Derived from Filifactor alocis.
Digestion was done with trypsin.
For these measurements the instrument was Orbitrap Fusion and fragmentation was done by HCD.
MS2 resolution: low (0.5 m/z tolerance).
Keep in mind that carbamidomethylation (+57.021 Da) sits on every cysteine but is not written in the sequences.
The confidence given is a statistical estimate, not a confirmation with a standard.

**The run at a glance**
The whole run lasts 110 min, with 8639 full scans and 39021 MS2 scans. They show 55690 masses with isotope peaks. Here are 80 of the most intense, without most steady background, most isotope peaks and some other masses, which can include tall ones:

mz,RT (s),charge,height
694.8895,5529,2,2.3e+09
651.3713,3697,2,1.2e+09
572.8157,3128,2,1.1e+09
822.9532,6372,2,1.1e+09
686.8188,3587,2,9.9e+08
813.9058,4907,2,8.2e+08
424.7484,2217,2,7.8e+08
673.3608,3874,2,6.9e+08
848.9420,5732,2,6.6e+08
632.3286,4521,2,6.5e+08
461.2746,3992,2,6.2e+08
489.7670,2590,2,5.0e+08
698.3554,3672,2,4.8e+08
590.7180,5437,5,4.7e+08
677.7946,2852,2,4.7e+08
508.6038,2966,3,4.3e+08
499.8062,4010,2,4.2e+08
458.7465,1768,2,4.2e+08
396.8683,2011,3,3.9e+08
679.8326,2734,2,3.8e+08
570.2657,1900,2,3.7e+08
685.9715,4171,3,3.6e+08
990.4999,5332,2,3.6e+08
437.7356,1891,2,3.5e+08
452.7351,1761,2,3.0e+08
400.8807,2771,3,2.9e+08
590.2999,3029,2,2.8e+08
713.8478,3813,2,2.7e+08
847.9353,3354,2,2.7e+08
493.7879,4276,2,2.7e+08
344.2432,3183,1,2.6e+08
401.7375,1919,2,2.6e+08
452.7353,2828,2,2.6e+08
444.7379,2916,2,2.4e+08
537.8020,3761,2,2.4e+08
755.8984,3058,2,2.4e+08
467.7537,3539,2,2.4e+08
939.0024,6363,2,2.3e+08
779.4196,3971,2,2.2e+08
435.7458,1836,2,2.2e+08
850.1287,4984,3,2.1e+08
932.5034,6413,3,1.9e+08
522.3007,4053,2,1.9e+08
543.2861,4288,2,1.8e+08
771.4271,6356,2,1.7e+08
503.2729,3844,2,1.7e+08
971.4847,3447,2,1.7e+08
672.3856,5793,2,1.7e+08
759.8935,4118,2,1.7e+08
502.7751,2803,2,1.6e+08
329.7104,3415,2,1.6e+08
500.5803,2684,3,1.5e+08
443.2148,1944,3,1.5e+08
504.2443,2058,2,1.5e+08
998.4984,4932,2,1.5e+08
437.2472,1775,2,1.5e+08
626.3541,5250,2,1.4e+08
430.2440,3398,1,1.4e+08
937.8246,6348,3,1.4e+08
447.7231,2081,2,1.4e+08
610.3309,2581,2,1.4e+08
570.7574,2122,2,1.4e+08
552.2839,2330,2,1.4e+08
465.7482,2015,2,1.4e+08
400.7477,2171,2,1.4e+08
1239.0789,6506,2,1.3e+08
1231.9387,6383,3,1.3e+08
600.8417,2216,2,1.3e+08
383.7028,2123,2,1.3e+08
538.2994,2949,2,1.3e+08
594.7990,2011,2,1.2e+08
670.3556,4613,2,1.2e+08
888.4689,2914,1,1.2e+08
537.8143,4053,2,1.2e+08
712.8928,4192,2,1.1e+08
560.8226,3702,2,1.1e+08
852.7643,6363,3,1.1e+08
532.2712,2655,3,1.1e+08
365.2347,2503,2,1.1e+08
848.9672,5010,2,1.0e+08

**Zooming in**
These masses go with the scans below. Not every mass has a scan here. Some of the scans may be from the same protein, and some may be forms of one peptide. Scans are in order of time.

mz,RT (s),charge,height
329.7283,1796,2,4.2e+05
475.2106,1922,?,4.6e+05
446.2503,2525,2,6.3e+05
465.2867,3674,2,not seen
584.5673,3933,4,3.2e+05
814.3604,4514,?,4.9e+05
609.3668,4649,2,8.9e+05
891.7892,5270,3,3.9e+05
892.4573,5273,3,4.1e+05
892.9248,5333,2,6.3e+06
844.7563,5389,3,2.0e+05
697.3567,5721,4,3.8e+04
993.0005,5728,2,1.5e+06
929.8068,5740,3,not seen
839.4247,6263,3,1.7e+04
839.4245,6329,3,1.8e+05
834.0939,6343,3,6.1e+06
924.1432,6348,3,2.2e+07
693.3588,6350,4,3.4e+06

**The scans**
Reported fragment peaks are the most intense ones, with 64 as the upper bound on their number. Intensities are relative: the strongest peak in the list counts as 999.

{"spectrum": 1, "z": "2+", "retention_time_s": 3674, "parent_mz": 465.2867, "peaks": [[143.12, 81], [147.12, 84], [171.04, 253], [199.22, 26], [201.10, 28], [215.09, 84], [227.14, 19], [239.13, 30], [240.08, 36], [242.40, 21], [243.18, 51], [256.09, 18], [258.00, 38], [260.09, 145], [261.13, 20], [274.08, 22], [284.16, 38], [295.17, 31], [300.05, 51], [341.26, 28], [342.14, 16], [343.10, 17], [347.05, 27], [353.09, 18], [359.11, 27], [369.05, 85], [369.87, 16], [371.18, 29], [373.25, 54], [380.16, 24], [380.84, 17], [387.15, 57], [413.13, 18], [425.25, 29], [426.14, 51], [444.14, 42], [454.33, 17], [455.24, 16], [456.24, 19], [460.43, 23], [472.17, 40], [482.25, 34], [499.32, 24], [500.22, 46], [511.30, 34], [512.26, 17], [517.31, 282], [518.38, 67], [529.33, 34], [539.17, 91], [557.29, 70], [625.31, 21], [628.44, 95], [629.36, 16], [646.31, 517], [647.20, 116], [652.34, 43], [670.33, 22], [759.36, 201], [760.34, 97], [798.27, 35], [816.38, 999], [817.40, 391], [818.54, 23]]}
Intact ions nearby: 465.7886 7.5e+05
Potential peptides:
1. IGIEGSILK (confident)
Explained peaks: 143.12 = a2; 147.12 = y1; 171.04 = b2; 243.18 = y2-17; 260.09 = y2; 284.16 = b3; 373.25 = y3; 380.16 = y7^2+; 499.32 = y5-18; 500.22 = y5-17; 517.31 = y5; 518.38 = y5 iso1; 539.17 = b6-18; 557.29 = b6; 646.31 = y6; 647.20 = y6 iso1; 652.34 = b7-18; 670.33 = b7; 759.36 = y7; 760.34 = y7 iso1; 816.38 = y8; 817.40 = y8 iso1

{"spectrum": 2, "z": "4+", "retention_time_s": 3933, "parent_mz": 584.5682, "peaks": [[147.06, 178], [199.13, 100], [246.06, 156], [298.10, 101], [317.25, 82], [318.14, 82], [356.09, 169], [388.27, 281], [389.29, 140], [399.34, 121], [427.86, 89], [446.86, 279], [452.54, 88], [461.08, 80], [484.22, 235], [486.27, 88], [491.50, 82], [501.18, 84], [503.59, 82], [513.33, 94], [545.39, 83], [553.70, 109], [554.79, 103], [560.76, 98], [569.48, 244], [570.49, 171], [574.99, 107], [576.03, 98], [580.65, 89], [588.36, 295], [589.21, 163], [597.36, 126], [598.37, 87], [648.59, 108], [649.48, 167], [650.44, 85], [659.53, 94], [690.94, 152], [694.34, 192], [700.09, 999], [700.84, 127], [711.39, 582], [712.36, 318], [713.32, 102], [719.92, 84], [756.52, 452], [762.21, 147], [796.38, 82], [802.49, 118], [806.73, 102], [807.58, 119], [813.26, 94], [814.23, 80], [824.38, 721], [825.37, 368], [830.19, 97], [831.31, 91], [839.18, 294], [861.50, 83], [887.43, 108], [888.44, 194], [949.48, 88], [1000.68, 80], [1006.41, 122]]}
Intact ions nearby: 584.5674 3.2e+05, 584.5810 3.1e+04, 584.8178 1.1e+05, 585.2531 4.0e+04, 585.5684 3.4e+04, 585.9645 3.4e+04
Potential peptides:
1. KPEELNLITCHLGNGASIAAVK (confident)
Explained peaks: 147.06 = y1; 246.06 = y2; 317.25 = y3; 388.27 = y4; 484.22 = b4; 569.48 = y12^2+; 588.36 = y6; 597.36 = b5; 649.48 = y13^2+; 659.53 = y7 or b11-18^2+; 694.34 = b6-17; 700.09 = y14^2+; 711.39 = b6; 712.36 = b6 iso1; 756.52 = y15^2+; 824.38 = b7; 825.37 = b7 iso1; 839.18 = b15^2+; 887.43 = y10; 1000.68 = y11

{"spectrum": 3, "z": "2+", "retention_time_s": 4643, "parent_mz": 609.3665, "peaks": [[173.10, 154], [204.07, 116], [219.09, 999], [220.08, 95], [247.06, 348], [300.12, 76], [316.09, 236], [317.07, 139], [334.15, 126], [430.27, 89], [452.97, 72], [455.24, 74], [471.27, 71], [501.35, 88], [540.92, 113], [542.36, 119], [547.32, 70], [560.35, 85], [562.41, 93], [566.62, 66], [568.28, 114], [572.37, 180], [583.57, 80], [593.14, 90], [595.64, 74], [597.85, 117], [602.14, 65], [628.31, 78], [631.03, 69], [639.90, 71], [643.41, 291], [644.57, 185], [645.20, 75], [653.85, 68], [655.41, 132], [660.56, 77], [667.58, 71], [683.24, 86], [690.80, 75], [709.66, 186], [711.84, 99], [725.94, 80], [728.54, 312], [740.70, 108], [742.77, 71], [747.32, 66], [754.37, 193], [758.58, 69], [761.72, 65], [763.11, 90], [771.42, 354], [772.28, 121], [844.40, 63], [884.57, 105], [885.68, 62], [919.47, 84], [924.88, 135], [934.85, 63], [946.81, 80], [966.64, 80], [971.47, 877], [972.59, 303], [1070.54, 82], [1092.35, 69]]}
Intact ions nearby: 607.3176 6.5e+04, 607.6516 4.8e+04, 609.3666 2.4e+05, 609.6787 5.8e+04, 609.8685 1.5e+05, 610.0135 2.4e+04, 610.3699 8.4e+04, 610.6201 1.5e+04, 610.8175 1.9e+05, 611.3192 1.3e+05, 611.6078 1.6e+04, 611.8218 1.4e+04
Potential peptides:
1. FVSIQAAALLGK (confident)
Explained peaks: 204.07 = y2; 219.09 = a2; 247.06 = b2; 300.12 = y3-17; 316.09 = b3-18; 334.15 = b3; 430.27 = y4; 501.35 = y5; 547.32 = a5; 572.37 = y6; 628.31 = b6-18; 643.41 = y7; 754.37 = y8-17; 771.42 = y8; 772.28 = y8 iso1; 884.57 = y9; 885.68 = y9 iso1; 971.47 = y10; 972.59 = y10 iso1; 1070.54 = y11

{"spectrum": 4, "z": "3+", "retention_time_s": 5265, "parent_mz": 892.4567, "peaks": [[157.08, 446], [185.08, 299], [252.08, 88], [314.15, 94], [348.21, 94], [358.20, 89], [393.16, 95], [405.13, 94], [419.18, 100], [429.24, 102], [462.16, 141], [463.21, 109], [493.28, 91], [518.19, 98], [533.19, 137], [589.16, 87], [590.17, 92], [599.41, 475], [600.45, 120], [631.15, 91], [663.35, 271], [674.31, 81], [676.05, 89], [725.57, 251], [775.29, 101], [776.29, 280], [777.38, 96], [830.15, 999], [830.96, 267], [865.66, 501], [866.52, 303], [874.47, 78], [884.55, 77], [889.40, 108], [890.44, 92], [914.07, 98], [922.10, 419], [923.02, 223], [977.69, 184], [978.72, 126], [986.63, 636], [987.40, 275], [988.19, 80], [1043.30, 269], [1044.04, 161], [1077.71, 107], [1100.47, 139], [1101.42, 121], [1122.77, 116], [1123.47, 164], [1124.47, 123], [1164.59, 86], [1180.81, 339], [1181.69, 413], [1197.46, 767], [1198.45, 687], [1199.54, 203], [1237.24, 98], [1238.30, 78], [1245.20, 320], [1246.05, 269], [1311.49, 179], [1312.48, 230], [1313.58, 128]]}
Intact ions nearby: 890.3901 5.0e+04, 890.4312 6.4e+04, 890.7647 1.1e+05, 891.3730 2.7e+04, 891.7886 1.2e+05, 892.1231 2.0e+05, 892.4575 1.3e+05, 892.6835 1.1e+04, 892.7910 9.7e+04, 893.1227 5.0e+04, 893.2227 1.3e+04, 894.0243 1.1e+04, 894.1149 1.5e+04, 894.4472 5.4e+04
Potential peptides:
1. ALEDCIELAPLHNPPNLIGISACR selected as M+2 (confident)
Explained peaks: 157.08 = a2; 185.08 = b2; 314.15 = b3; 429.24 = b4; 493.28 = y4; 589.16 = b5 or y5-17; 599.41 = y11^2+; 663.35 = y6; 776.29 = y7; 777.38 = y7 iso1; 830.15 = y15^2+; 865.66 = y16^2+; 889.40 = y8; 922.10 = y17^2+; 986.63 = y18^2+; 1043.30 = y19^2+; 1100.47 = y10; 1101.42 = y10 iso1; 1123.47 = y20^2+; 1180.81 = y21^2+; 1197.46 = y11; 1198.45 = y11 iso1; 1245.20 = y22^2+; 1311.49 = y12

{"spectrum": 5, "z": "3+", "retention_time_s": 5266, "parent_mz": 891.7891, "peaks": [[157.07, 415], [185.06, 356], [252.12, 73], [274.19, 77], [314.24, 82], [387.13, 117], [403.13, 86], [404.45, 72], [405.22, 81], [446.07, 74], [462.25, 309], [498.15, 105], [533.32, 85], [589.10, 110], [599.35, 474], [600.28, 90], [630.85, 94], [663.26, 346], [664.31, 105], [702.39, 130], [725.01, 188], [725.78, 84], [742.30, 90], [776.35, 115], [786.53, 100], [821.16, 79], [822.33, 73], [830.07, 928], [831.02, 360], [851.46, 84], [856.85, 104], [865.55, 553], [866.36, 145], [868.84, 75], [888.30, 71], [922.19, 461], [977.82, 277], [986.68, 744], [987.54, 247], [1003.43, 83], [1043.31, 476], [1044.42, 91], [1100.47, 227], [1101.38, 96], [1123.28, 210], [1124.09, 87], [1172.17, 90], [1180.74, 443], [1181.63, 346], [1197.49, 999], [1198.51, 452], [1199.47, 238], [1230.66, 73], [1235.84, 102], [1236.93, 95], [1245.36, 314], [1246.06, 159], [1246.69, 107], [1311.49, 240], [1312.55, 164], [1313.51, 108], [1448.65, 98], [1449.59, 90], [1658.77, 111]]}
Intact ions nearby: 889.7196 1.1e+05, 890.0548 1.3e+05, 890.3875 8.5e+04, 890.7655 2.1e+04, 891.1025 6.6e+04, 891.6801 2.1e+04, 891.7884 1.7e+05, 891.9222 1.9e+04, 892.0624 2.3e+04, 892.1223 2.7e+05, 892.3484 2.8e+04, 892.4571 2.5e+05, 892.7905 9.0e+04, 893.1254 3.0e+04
Potential peptides:
1. ALEDCIELAPLHNPPNLIGISACR (confident)
Explained peaks: 157.07 = a2 or y1-18; 185.06 = b2; 314.24 = b3; 589.10 = b5; 599.35 = y11^2+; 663.26 = y6; 664.31 = y6 iso1; 702.39 = b6; 725.01 = y13^2+; 776.35 = y7; 830.07 = y15^2+; 856.85 = y16-17^2+ or y16-18^2+; 865.55 = y16^2+; 922.19 = y17^2+; 986.68 = y18^2+; 1003.43 = y9; 1043.31 = y19^2+; 1100.47 = y10; 1101.38 = y10 iso1; 1123.28 = y20^2+; 1180.74 = y21^2+; 1197.49 = y11; 1198.51 = y11 iso1; 1245.36 = y22^2+; 1311.49 = y12; 1312.55 = y12 iso1; 1448.65 = y13; 1449.59 = y13 iso1; 1658.77 = y15

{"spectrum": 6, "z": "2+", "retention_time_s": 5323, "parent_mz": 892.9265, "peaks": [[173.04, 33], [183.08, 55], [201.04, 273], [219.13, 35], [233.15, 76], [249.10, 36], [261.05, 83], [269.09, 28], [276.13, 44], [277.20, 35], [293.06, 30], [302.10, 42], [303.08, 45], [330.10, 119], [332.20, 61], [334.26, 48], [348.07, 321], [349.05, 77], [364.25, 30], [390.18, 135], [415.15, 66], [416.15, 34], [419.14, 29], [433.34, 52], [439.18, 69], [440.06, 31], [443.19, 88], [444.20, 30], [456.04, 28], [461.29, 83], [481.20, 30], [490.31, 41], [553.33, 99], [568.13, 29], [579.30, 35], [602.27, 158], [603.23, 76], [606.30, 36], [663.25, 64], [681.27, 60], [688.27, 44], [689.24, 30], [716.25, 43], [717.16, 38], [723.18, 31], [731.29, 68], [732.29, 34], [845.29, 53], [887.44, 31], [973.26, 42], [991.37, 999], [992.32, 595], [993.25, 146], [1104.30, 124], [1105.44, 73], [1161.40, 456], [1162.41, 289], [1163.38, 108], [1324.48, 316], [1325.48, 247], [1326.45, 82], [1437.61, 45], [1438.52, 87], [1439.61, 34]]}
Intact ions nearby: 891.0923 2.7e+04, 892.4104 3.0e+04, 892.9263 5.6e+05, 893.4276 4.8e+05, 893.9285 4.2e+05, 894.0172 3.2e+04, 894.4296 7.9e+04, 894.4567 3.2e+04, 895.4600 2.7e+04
Potential peptides:
1. EAFLYGIPYEYYEK (confident)
Explained peaks: 173.04 = a2; 183.08 = b2-18; 201.04 = b2; 276.13 = y2; 330.10 = b3-18; 348.07 = b3; 439.18 = y3; 443.19 = b4-18; 444.20 = b4-18 iso1; 461.29 = b4; 602.27 = y4; 603.23 = y4 iso1; 606.30 = b5-18; 663.25 = b6-18; 681.27 = b6; 731.29 = y5; 732.29 = y5 iso1; 973.26 = y7-18; 991.37 = y7; 992.32 = y7 iso1; 1104.30 = y8; 1105.44 = y8 iso1; 1161.40 = y9; 1162.41 = y9 iso1; 1324.48 = y10; 1325.48 = y10 iso1; 1437.61 = y11

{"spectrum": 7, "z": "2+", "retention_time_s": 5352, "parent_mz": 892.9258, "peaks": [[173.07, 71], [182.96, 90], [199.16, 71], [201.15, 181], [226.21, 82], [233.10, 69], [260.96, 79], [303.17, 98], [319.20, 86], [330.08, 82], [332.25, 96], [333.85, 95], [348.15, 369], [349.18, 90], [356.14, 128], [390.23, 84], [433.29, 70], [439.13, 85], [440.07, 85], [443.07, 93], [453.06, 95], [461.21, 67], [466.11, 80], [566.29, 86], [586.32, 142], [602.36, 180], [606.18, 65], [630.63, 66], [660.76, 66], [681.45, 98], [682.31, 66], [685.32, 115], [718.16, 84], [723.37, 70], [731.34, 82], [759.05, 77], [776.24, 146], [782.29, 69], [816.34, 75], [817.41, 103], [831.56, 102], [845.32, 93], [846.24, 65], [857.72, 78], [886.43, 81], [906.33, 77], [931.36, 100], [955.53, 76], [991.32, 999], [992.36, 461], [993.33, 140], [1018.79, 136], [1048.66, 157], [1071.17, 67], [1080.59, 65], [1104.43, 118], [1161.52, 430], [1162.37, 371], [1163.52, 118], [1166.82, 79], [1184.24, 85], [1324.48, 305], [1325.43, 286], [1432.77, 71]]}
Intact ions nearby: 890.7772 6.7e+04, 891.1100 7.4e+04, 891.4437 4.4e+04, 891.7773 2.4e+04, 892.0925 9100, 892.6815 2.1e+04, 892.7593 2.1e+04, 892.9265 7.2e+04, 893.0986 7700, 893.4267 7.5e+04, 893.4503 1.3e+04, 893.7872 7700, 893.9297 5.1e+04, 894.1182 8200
The same precursor as scan 6 and at about the same time. The peaks in common include scan 6's b6, y3, y4, y5, y7, y8, y9 and y10.
Potential peptides:
1. EAFLYGIPYEYYEK (confident)
Explained peaks: 173.07 = a2; 182.96 = b2-18; 201.15 = b2; 330.08 = b3-18; 348.15 = b3; 433.29 = a4; 439.13 = y3; 443.07 = b4-18; 461.21 = b4; 602.36 = y4; 606.18 = b5-18; 681.45 = b6; 731.34 = y5; 776.24 = b7-18; 991.32 = y7; 992.36 = y7 iso1; 1104.43 = y8; 1161.52 = y9; 1162.37 = y9 iso1; 1324.48 = y10; 1325.43 = y10 iso1

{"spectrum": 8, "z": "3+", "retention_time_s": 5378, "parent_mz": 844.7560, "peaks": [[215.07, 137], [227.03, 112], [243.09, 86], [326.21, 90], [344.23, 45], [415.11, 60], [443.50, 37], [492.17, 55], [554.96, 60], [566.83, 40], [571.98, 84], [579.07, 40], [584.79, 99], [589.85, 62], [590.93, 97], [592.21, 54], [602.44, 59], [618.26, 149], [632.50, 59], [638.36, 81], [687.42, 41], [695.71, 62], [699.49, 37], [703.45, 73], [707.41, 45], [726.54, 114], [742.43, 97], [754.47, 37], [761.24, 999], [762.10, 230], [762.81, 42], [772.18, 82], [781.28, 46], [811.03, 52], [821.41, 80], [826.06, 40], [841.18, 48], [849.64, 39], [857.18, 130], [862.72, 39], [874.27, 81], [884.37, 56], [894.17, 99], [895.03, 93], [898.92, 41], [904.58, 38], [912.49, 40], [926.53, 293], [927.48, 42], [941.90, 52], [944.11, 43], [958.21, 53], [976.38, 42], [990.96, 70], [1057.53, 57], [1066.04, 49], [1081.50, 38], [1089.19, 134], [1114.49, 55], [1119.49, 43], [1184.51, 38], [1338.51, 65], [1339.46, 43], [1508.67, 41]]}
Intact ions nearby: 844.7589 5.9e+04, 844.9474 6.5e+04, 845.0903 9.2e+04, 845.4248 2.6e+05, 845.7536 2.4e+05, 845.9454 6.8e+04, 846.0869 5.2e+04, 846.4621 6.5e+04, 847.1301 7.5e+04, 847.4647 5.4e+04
Potential peptides:
1. EILPEVPM(ox)VAVFDTAFHQTM(ox)PK (probable)
Explained peaks: 215.07 = a2; 227.03 = y2-17 or b4^2+; 243.09 = b2; 492.17 = y4; 602.44 = y5-18; 618.26 = y16^3+; 726.54 = y19^3+; 904.58 = y7; 926.53 = y16^2+; 1089.19 = y19^2+; 1338.51 = y11; 1339.46 = y11 iso1; 1508.67 = y13

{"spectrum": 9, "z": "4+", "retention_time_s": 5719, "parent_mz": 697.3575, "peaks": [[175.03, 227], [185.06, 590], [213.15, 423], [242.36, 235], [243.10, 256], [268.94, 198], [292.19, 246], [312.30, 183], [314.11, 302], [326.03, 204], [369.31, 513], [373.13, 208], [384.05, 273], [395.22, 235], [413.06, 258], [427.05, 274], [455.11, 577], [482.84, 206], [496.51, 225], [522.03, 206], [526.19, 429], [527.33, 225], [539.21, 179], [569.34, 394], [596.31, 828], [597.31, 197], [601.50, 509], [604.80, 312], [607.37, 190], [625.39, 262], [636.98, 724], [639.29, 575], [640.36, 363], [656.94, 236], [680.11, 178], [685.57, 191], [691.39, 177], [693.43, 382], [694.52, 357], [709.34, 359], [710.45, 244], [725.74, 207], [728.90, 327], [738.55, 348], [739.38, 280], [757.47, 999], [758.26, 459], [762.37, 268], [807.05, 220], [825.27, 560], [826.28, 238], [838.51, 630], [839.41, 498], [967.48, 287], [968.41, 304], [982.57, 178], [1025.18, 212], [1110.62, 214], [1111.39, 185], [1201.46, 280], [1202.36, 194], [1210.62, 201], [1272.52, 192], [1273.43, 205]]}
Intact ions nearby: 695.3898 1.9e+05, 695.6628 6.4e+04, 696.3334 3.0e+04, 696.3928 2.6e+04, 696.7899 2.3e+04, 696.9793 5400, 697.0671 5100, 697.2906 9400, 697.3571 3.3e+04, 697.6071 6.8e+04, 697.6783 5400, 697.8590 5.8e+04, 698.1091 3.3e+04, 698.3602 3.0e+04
Potential peptides:
1. LVLEALVNEEYGAIASM(ox)EEIGAVGHR (confident)
Explained peaks: 175.03 = y1; 185.06 = a2 or y3^2+; 213.15 = b2; 312.30 = y2; 369.31 = y3; 455.11 = b4; 526.19 = b5; 539.21 = y5; 596.31 = y6; 597.31 = y6 iso1; 601.50 = y11^2+; 636.98 = y12^2+; 639.29 = b6; 691.39 = y7-18; 693.43 = y13^2+; 709.34 = y7; 728.90 = y14^2+; 738.55 = b7; 757.47 = y15^2+; 838.51 = y8; 967.48 = y9; 968.41 = y18^2+; 1025.18 = y19^2+; 1110.62 = b10; 1201.46 = y11; 1202.36 = y11 iso1; 1272.52 = y12

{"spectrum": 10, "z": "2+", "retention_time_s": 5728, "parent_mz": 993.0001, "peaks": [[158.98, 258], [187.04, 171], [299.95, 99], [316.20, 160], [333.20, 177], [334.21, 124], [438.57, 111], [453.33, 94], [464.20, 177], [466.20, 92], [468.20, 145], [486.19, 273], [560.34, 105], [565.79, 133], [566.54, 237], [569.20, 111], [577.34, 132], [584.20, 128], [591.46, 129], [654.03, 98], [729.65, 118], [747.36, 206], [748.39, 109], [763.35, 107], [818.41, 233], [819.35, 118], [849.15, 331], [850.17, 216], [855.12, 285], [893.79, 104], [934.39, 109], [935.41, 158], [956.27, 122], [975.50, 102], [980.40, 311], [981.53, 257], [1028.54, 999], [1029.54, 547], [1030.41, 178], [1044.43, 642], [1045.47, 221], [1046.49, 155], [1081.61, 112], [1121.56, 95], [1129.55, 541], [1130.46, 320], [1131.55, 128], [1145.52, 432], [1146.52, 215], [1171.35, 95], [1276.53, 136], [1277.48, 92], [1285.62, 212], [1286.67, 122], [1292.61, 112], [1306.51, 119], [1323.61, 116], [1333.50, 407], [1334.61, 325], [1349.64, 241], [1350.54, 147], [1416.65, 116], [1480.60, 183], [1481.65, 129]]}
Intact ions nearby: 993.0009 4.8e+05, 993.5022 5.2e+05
Potential peptides:
1. SVETSM(ox)GFTPLAGLIMGTR selected as M+1 (confident)
Explained peaks: 158.98 = a2; 187.04 = b2; 316.20 = b3; 333.20 = y3; 464.20 = y4; 466.20 = y9^2+; 486.19 = b5-18; 577.34 = y5; 747.36 = y7; 748.39 = y7 iso1; 818.41 = y8; 819.35 = y8 iso1; 855.12 = b8; 956.27 = b9; 1028.54 = y10; 1029.54 = y10 iso1; 1129.55 = y11; 1130.46 = y11 iso1; 1276.53 = y12 or b13-18; 1333.50 = y13; 1334.61 = y13 iso1; 1480.60 = y14; 1481.65 = y14 iso1

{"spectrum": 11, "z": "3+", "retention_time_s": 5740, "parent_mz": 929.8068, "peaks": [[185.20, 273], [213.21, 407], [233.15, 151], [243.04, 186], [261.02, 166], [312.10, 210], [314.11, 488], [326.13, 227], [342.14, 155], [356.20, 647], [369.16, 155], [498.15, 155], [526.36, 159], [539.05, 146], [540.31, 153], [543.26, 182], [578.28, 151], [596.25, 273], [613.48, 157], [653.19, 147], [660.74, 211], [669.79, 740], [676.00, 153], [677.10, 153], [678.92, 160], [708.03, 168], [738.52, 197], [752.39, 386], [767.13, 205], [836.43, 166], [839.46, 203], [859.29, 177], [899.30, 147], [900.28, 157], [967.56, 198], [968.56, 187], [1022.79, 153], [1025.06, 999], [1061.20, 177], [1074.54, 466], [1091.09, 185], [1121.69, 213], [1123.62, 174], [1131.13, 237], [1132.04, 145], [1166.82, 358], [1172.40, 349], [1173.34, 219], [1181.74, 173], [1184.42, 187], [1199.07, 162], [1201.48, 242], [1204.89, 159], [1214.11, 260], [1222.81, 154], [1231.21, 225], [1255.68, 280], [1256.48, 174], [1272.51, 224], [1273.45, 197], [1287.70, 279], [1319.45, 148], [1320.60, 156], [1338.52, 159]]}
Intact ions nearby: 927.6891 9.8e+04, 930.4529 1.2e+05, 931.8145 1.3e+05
Potential peptides:
1. LVLEALVNEEYGAIASM(ox)EEIGAVGHR selected as M+1 (confident)
Explained peaks: 185.20 = y3^2+ or a2; 213.21 = b2; 312.10 = y2; 326.13 = b3; 369.16 = y3; 526.36 = b5; 578.28 = y6-18; 596.25 = y6; 738.52 = b7; 967.56 = y9; 1025.06 = y19^2+; 1074.54 = y20^2+; 1131.13 = y21^2+; 1166.82 = y22^2+; 1184.42 = y11-17; 1201.48 = y11; 1231.21 = y23^2+; 1272.51 = y12; 1273.45 = y12 iso1; 1287.70 = y24^2+

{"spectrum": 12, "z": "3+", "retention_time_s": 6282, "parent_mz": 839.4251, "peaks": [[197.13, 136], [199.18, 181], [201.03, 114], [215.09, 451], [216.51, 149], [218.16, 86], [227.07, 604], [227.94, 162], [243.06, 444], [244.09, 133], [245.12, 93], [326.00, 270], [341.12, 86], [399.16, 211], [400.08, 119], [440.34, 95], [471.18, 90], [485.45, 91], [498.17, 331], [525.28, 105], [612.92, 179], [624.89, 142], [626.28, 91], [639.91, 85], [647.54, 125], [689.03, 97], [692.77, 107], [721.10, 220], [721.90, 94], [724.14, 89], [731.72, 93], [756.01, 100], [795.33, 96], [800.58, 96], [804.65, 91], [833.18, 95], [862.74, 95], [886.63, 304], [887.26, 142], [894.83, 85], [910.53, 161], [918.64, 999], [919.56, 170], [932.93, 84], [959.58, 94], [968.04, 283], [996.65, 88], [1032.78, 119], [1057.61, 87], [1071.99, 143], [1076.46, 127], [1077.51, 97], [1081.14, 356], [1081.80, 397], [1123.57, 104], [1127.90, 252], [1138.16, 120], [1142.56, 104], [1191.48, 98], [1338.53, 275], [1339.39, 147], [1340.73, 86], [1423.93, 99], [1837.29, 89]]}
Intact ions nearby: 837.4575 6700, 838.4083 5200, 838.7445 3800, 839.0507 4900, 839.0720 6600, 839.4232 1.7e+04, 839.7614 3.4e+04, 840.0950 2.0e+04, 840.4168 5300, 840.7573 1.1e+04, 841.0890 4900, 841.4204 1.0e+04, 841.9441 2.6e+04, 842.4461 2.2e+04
Relative to scan 8, the neutral mass is about 15.99 Da lighter. Recurring here: that scan's b2 and y11. Shifted by that mass, divided by the ion's charge: scan 8's y16^2+ to 918.64, y16^3+ to 612.92, y19^2+ to 1081.14.
Potential peptides:
1. EILPEVPMVAVFDTAFHQTM(ox)PK (probable)
Explained peaks: 215.09 = a2; 227.07 = y2-17 or b4^2+; 243.06 = b2; 612.92 = y16^3+; 689.03 = y18^3+; 721.10 = b13^2+ or y19^3+; 804.65 = y14^2+; 918.64 = y16^2+; 968.04 = y17^2+; 1032.78 = y18^2+; 1071.99 = y19-18^2+; 1076.46 = y9; 1077.51 = y9 iso1; 1081.14 = y19^2+; 1191.48 = y10; 1338.53 = y11; 1339.39 = y11 iso1

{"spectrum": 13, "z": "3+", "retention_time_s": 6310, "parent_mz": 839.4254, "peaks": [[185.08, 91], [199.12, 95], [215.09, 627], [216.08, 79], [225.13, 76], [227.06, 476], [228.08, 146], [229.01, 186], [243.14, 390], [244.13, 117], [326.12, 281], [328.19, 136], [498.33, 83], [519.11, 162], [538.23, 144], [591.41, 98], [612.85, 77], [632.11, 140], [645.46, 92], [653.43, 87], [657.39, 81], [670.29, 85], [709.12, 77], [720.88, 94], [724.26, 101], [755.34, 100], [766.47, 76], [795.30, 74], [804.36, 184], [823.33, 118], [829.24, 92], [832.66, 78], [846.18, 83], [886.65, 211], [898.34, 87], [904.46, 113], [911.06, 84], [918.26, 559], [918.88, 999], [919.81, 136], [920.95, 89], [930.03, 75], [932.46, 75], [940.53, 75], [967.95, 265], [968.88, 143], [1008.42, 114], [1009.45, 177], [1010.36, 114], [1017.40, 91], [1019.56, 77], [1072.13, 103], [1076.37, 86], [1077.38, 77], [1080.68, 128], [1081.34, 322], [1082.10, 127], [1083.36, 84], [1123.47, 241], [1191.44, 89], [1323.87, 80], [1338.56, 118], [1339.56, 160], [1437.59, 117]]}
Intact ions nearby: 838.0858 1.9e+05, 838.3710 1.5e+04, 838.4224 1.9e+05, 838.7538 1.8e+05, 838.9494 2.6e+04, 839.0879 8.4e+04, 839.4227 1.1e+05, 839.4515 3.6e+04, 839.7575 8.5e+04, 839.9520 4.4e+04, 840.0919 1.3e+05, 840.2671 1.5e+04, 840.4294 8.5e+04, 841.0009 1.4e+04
The same precursor as scan 12 and at about the same time. Shared peaks include that scan's y9, y10, y11, y14^2+, y16^2+, y16^3+, y17^2+ and y19^2+.
Potential peptides:
1. EILPEVPMVAVFDTAFHQTM(ox)PK (confident)
Explained peaks: 215.09 = a2; 225.13 = b2-18; 227.06 = y2-17 or b4^2+; 243.14 = b2; 328.19 = a3; 612.85 = y16^3+; 653.43 = a6; 670.29 = y11^2+; 720.88 = b13^2+; 755.34 = y13^2+; 795.30 = y14-18^2+; 804.36 = y14^2+; 904.46 = y7; 918.88 = y16^2+; 967.95 = y17^2+; 1008.42 = b9; 1072.13 = y19-18^2+; 1076.37 = y9; 1081.34 = y19^2+; 1191.44 = y10; 1338.56 = y11; 1437.59 = y12

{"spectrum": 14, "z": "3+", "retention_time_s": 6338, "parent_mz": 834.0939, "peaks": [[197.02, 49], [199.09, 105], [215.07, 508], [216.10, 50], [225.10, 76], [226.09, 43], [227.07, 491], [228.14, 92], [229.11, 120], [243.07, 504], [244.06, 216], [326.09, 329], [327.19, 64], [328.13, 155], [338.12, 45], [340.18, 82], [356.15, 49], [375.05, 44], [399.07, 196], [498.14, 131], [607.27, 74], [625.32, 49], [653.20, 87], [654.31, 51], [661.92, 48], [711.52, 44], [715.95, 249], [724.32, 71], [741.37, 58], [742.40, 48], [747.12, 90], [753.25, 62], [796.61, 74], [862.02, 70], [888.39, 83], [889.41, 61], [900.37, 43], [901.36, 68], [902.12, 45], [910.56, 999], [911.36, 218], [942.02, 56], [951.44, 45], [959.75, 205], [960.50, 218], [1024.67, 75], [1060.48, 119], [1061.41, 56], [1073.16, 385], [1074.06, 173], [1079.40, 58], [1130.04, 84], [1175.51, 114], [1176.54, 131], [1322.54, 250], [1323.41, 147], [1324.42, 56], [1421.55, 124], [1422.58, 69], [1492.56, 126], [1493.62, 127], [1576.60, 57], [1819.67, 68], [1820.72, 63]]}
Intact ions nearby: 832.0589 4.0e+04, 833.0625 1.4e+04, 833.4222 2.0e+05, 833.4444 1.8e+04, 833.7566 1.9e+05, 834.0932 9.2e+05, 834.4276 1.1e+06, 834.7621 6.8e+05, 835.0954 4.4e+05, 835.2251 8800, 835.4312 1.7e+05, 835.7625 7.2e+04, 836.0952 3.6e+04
Against scan 12, the neutral mass is about 15.99 Da lighter. Recurring here: that scan's b2. Shifted by that mass, divided by the ion's charge: that scan's y9 to 1060.48, y10 to 1175.51, y11 to 1322.54, y14^2+ to 796.61, y16^2+ to 910.56.
Potential peptides:
1. EILPEVPMVAVFDTAFHQTMPK (confident)
Explained peaks: 215.07 = a2; 225.10 = b2-18; 227.07 = y2-17 or b4^2+; 243.07 = b2; 244.06 = y2; 328.13 = a3; 338.12 = b3-18; 356.15 = b3; 375.05 = y3; 498.14 = y13^3+; 607.27 = y16^3+; 661.92 = y11^2+; 711.52 = y12^2+; 715.95 = y19^3+; 724.32 = y6-17; 741.37 = y6; 747.12 = y13^2+; 796.61 = y14^2+; 862.02 = y15^2+; 888.39 = y7; 901.36 = y16-18^2+; 910.56 = y16^2+; 959.75 = y17^2+; 1024.67 = y18^2+; 1060.48 = y9; 1073.16 = y19^2+; 1079.40 = b10; 1130.04 = y20^2+; 1175.51 = y10; 1322.54 = y11; 1323.41 = y11 iso1; 1421.55 = y12; 1422.58 = y12 iso1; 1492.56 = y13; 1493.62 = y13 iso1

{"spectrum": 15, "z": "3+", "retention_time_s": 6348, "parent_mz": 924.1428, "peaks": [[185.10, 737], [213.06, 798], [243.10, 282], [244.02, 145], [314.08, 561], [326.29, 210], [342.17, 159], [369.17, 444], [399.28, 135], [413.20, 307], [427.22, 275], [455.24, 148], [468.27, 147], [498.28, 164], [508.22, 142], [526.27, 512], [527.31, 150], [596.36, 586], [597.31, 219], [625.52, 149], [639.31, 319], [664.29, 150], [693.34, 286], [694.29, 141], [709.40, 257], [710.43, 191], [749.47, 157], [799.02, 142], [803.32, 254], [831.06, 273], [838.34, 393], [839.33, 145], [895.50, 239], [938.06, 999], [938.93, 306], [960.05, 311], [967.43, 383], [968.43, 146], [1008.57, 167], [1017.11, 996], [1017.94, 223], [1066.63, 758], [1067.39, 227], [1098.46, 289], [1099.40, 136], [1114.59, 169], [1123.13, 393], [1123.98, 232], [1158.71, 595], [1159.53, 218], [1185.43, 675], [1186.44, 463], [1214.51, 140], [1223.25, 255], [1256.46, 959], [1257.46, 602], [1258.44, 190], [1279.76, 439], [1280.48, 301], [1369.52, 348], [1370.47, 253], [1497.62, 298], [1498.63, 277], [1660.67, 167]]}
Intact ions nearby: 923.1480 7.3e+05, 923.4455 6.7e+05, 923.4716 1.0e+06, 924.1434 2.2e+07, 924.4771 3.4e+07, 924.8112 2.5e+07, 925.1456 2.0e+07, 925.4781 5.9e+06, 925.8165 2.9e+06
Against scan 9, this peptide measures about 15.99 Da lighter. Recurring here: that scan's b4, b5, b6, y3, y6, y7, y8 and y9. Moved by the same mass, divided by the ion's charge: scan 9's y11 to 1185.43, y12 to 1256.46, y15^2+ to 749.47, y18^2+ to 960.05, y19^2+ to 1017.11.
Potential peptides:
1. LVLEALVNEEYGAIASMEEIGAVGHR (confident)
Explained peaks: 185.10 = a2; 213.06 = b2; 326.29 = b3; 369.17 = y3; 427.22 = a4; 455.24 = b4; 468.27 = y4; 498.28 = a5; 508.22 = b5-18; 526.27 = b5; 527.31 = b5 iso1; 596.36 = y6; 597.31 = y6 iso1; 639.31 = b6; 709.40 = y7; 749.47 = y15^2+; 831.06 = y16^2+; 838.34 = y8; 839.33 = y8 iso1; 895.50 = y17^2+; 960.05 = y18^2+; 967.43 = y9; 968.43 = y9 iso1; 1017.11 = y19^2+; 1066.63 = y20^2+; 1098.46 = y10; 1099.40 = y10 iso1; 1123.13 = y21^2+; 1158.71 = y22^2+; 1185.43 = y11; 1186.44 = y11 iso1; 1214.51 = y23-17^2+ or y23-18^2+; 1223.25 = y23^2+; 1256.46 = y12; 1257.46 = y12 iso1; 1279.76 = y24^2+; 1369.52 = y13; 1370.47 = y13 iso1; 1497.62 = y15; 1498.63 = y15 iso1; 1660.67 = y16

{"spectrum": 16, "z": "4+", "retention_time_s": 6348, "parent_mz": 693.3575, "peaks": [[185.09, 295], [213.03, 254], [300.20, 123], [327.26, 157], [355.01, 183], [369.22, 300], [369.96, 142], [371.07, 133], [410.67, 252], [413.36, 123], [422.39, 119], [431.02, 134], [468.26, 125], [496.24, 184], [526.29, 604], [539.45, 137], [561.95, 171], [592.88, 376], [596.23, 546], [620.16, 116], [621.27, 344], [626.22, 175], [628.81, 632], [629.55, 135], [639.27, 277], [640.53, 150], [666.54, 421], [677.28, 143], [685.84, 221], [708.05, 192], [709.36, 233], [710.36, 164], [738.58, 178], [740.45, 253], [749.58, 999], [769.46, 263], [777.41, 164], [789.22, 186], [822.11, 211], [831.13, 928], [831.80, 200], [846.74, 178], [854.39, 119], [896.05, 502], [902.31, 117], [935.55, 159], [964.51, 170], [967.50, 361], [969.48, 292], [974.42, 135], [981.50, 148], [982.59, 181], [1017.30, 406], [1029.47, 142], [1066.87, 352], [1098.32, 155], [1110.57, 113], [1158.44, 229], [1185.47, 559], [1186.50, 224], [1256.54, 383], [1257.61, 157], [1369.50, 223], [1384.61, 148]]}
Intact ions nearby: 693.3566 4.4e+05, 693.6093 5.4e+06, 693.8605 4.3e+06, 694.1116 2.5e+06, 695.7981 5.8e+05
The same neutral mass as scan 15, in a different charge state and at about the same time. Shared peaks include that scan's y11, y12, y13, y15^2+, y16^2+, y19^2+, y20^2+ and y22^2+.
Potential peptides:
1. LVLEALVNEEYGAIASMEEIGAVGHR (confident)
Explained peaks: 185.09 = a2 or y3^2+; 213.03 = b2; 369.22 = y3; 468.26 = y4; 526.29 = b5; 596.23 = y6; 621.27 = b6-18; 628.81 = y12^2+; 639.27 = b6; 640.53 = y18^3+; 685.84 = y13^2+; 709.36 = y7; 740.45 = y15-18^2+; 749.58 = y15^2+; 831.13 = y16^2+; 902.31 = b17^2+; 964.51 = b9-17; 967.50 = y9; 981.50 = b9; 1017.30 = y19^2+; 1066.87 = y20^2+; 1110.57 = b10; 1158.44 = y22^2+; 1185.47 = y11; 1186.50 = y11 iso1; 1256.54 = y12; 1257.61 = y12 iso1; 1369.50 = y13; 1384.61 = b13-17

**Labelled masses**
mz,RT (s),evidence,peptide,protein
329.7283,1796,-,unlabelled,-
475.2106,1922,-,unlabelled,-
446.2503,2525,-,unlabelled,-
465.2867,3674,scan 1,IGIEGSILK,ackA
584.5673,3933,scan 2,KPEELNLITCHLGNGASIAAVK,ackA
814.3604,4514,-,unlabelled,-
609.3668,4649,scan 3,FVSIQAAALLGK,ackA
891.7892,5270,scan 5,ALEDCIELAPLHNPPNLIGISACR,ackA
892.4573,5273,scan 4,ALEDCIELAPLHNPPNLIGISACR selected as M+2,ackA
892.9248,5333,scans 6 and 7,EAFLYGIPYEYYEK,ackA
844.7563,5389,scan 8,EILPEVPM(ox)VAVFDTAFHQTM(ox)PK,ackA
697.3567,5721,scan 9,LVLEALVNEEYGAIASM(ox)EEIGAVGHR,ackA
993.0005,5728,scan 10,SVETSM(ox)GFTPLAGLIMGTR selected as M+1,ackA
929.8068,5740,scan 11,LVLEALVNEEYGAIASM(ox)EEIGAVGHR selected as M+1,ackA
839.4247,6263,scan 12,EILPEVPMVAVFDTAFHQTM(ox)PK,ackA
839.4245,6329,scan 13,EILPEVPMVAVFDTAFHQTM(ox)PK,ackA
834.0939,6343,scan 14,EILPEVPMVAVFDTAFHQTMPK,ackA
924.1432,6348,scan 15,LVLEALVNEEYGAIASMEEIGAVGHR,ackA
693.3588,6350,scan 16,LVLEALVNEEYGAIASMEEIGAVGHR,ackA

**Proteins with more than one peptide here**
- Scans 1, 2, 3, 4, 5, 6, 7, 8, 9, 10, 11, 12, 13, 14, 15 and 16: 8 peptides of Acetate kinase (ackA, D6GU68). These scans cover residues 34-42, 66-91, 112-171, 186-219 and 223-241 of its 397 residues.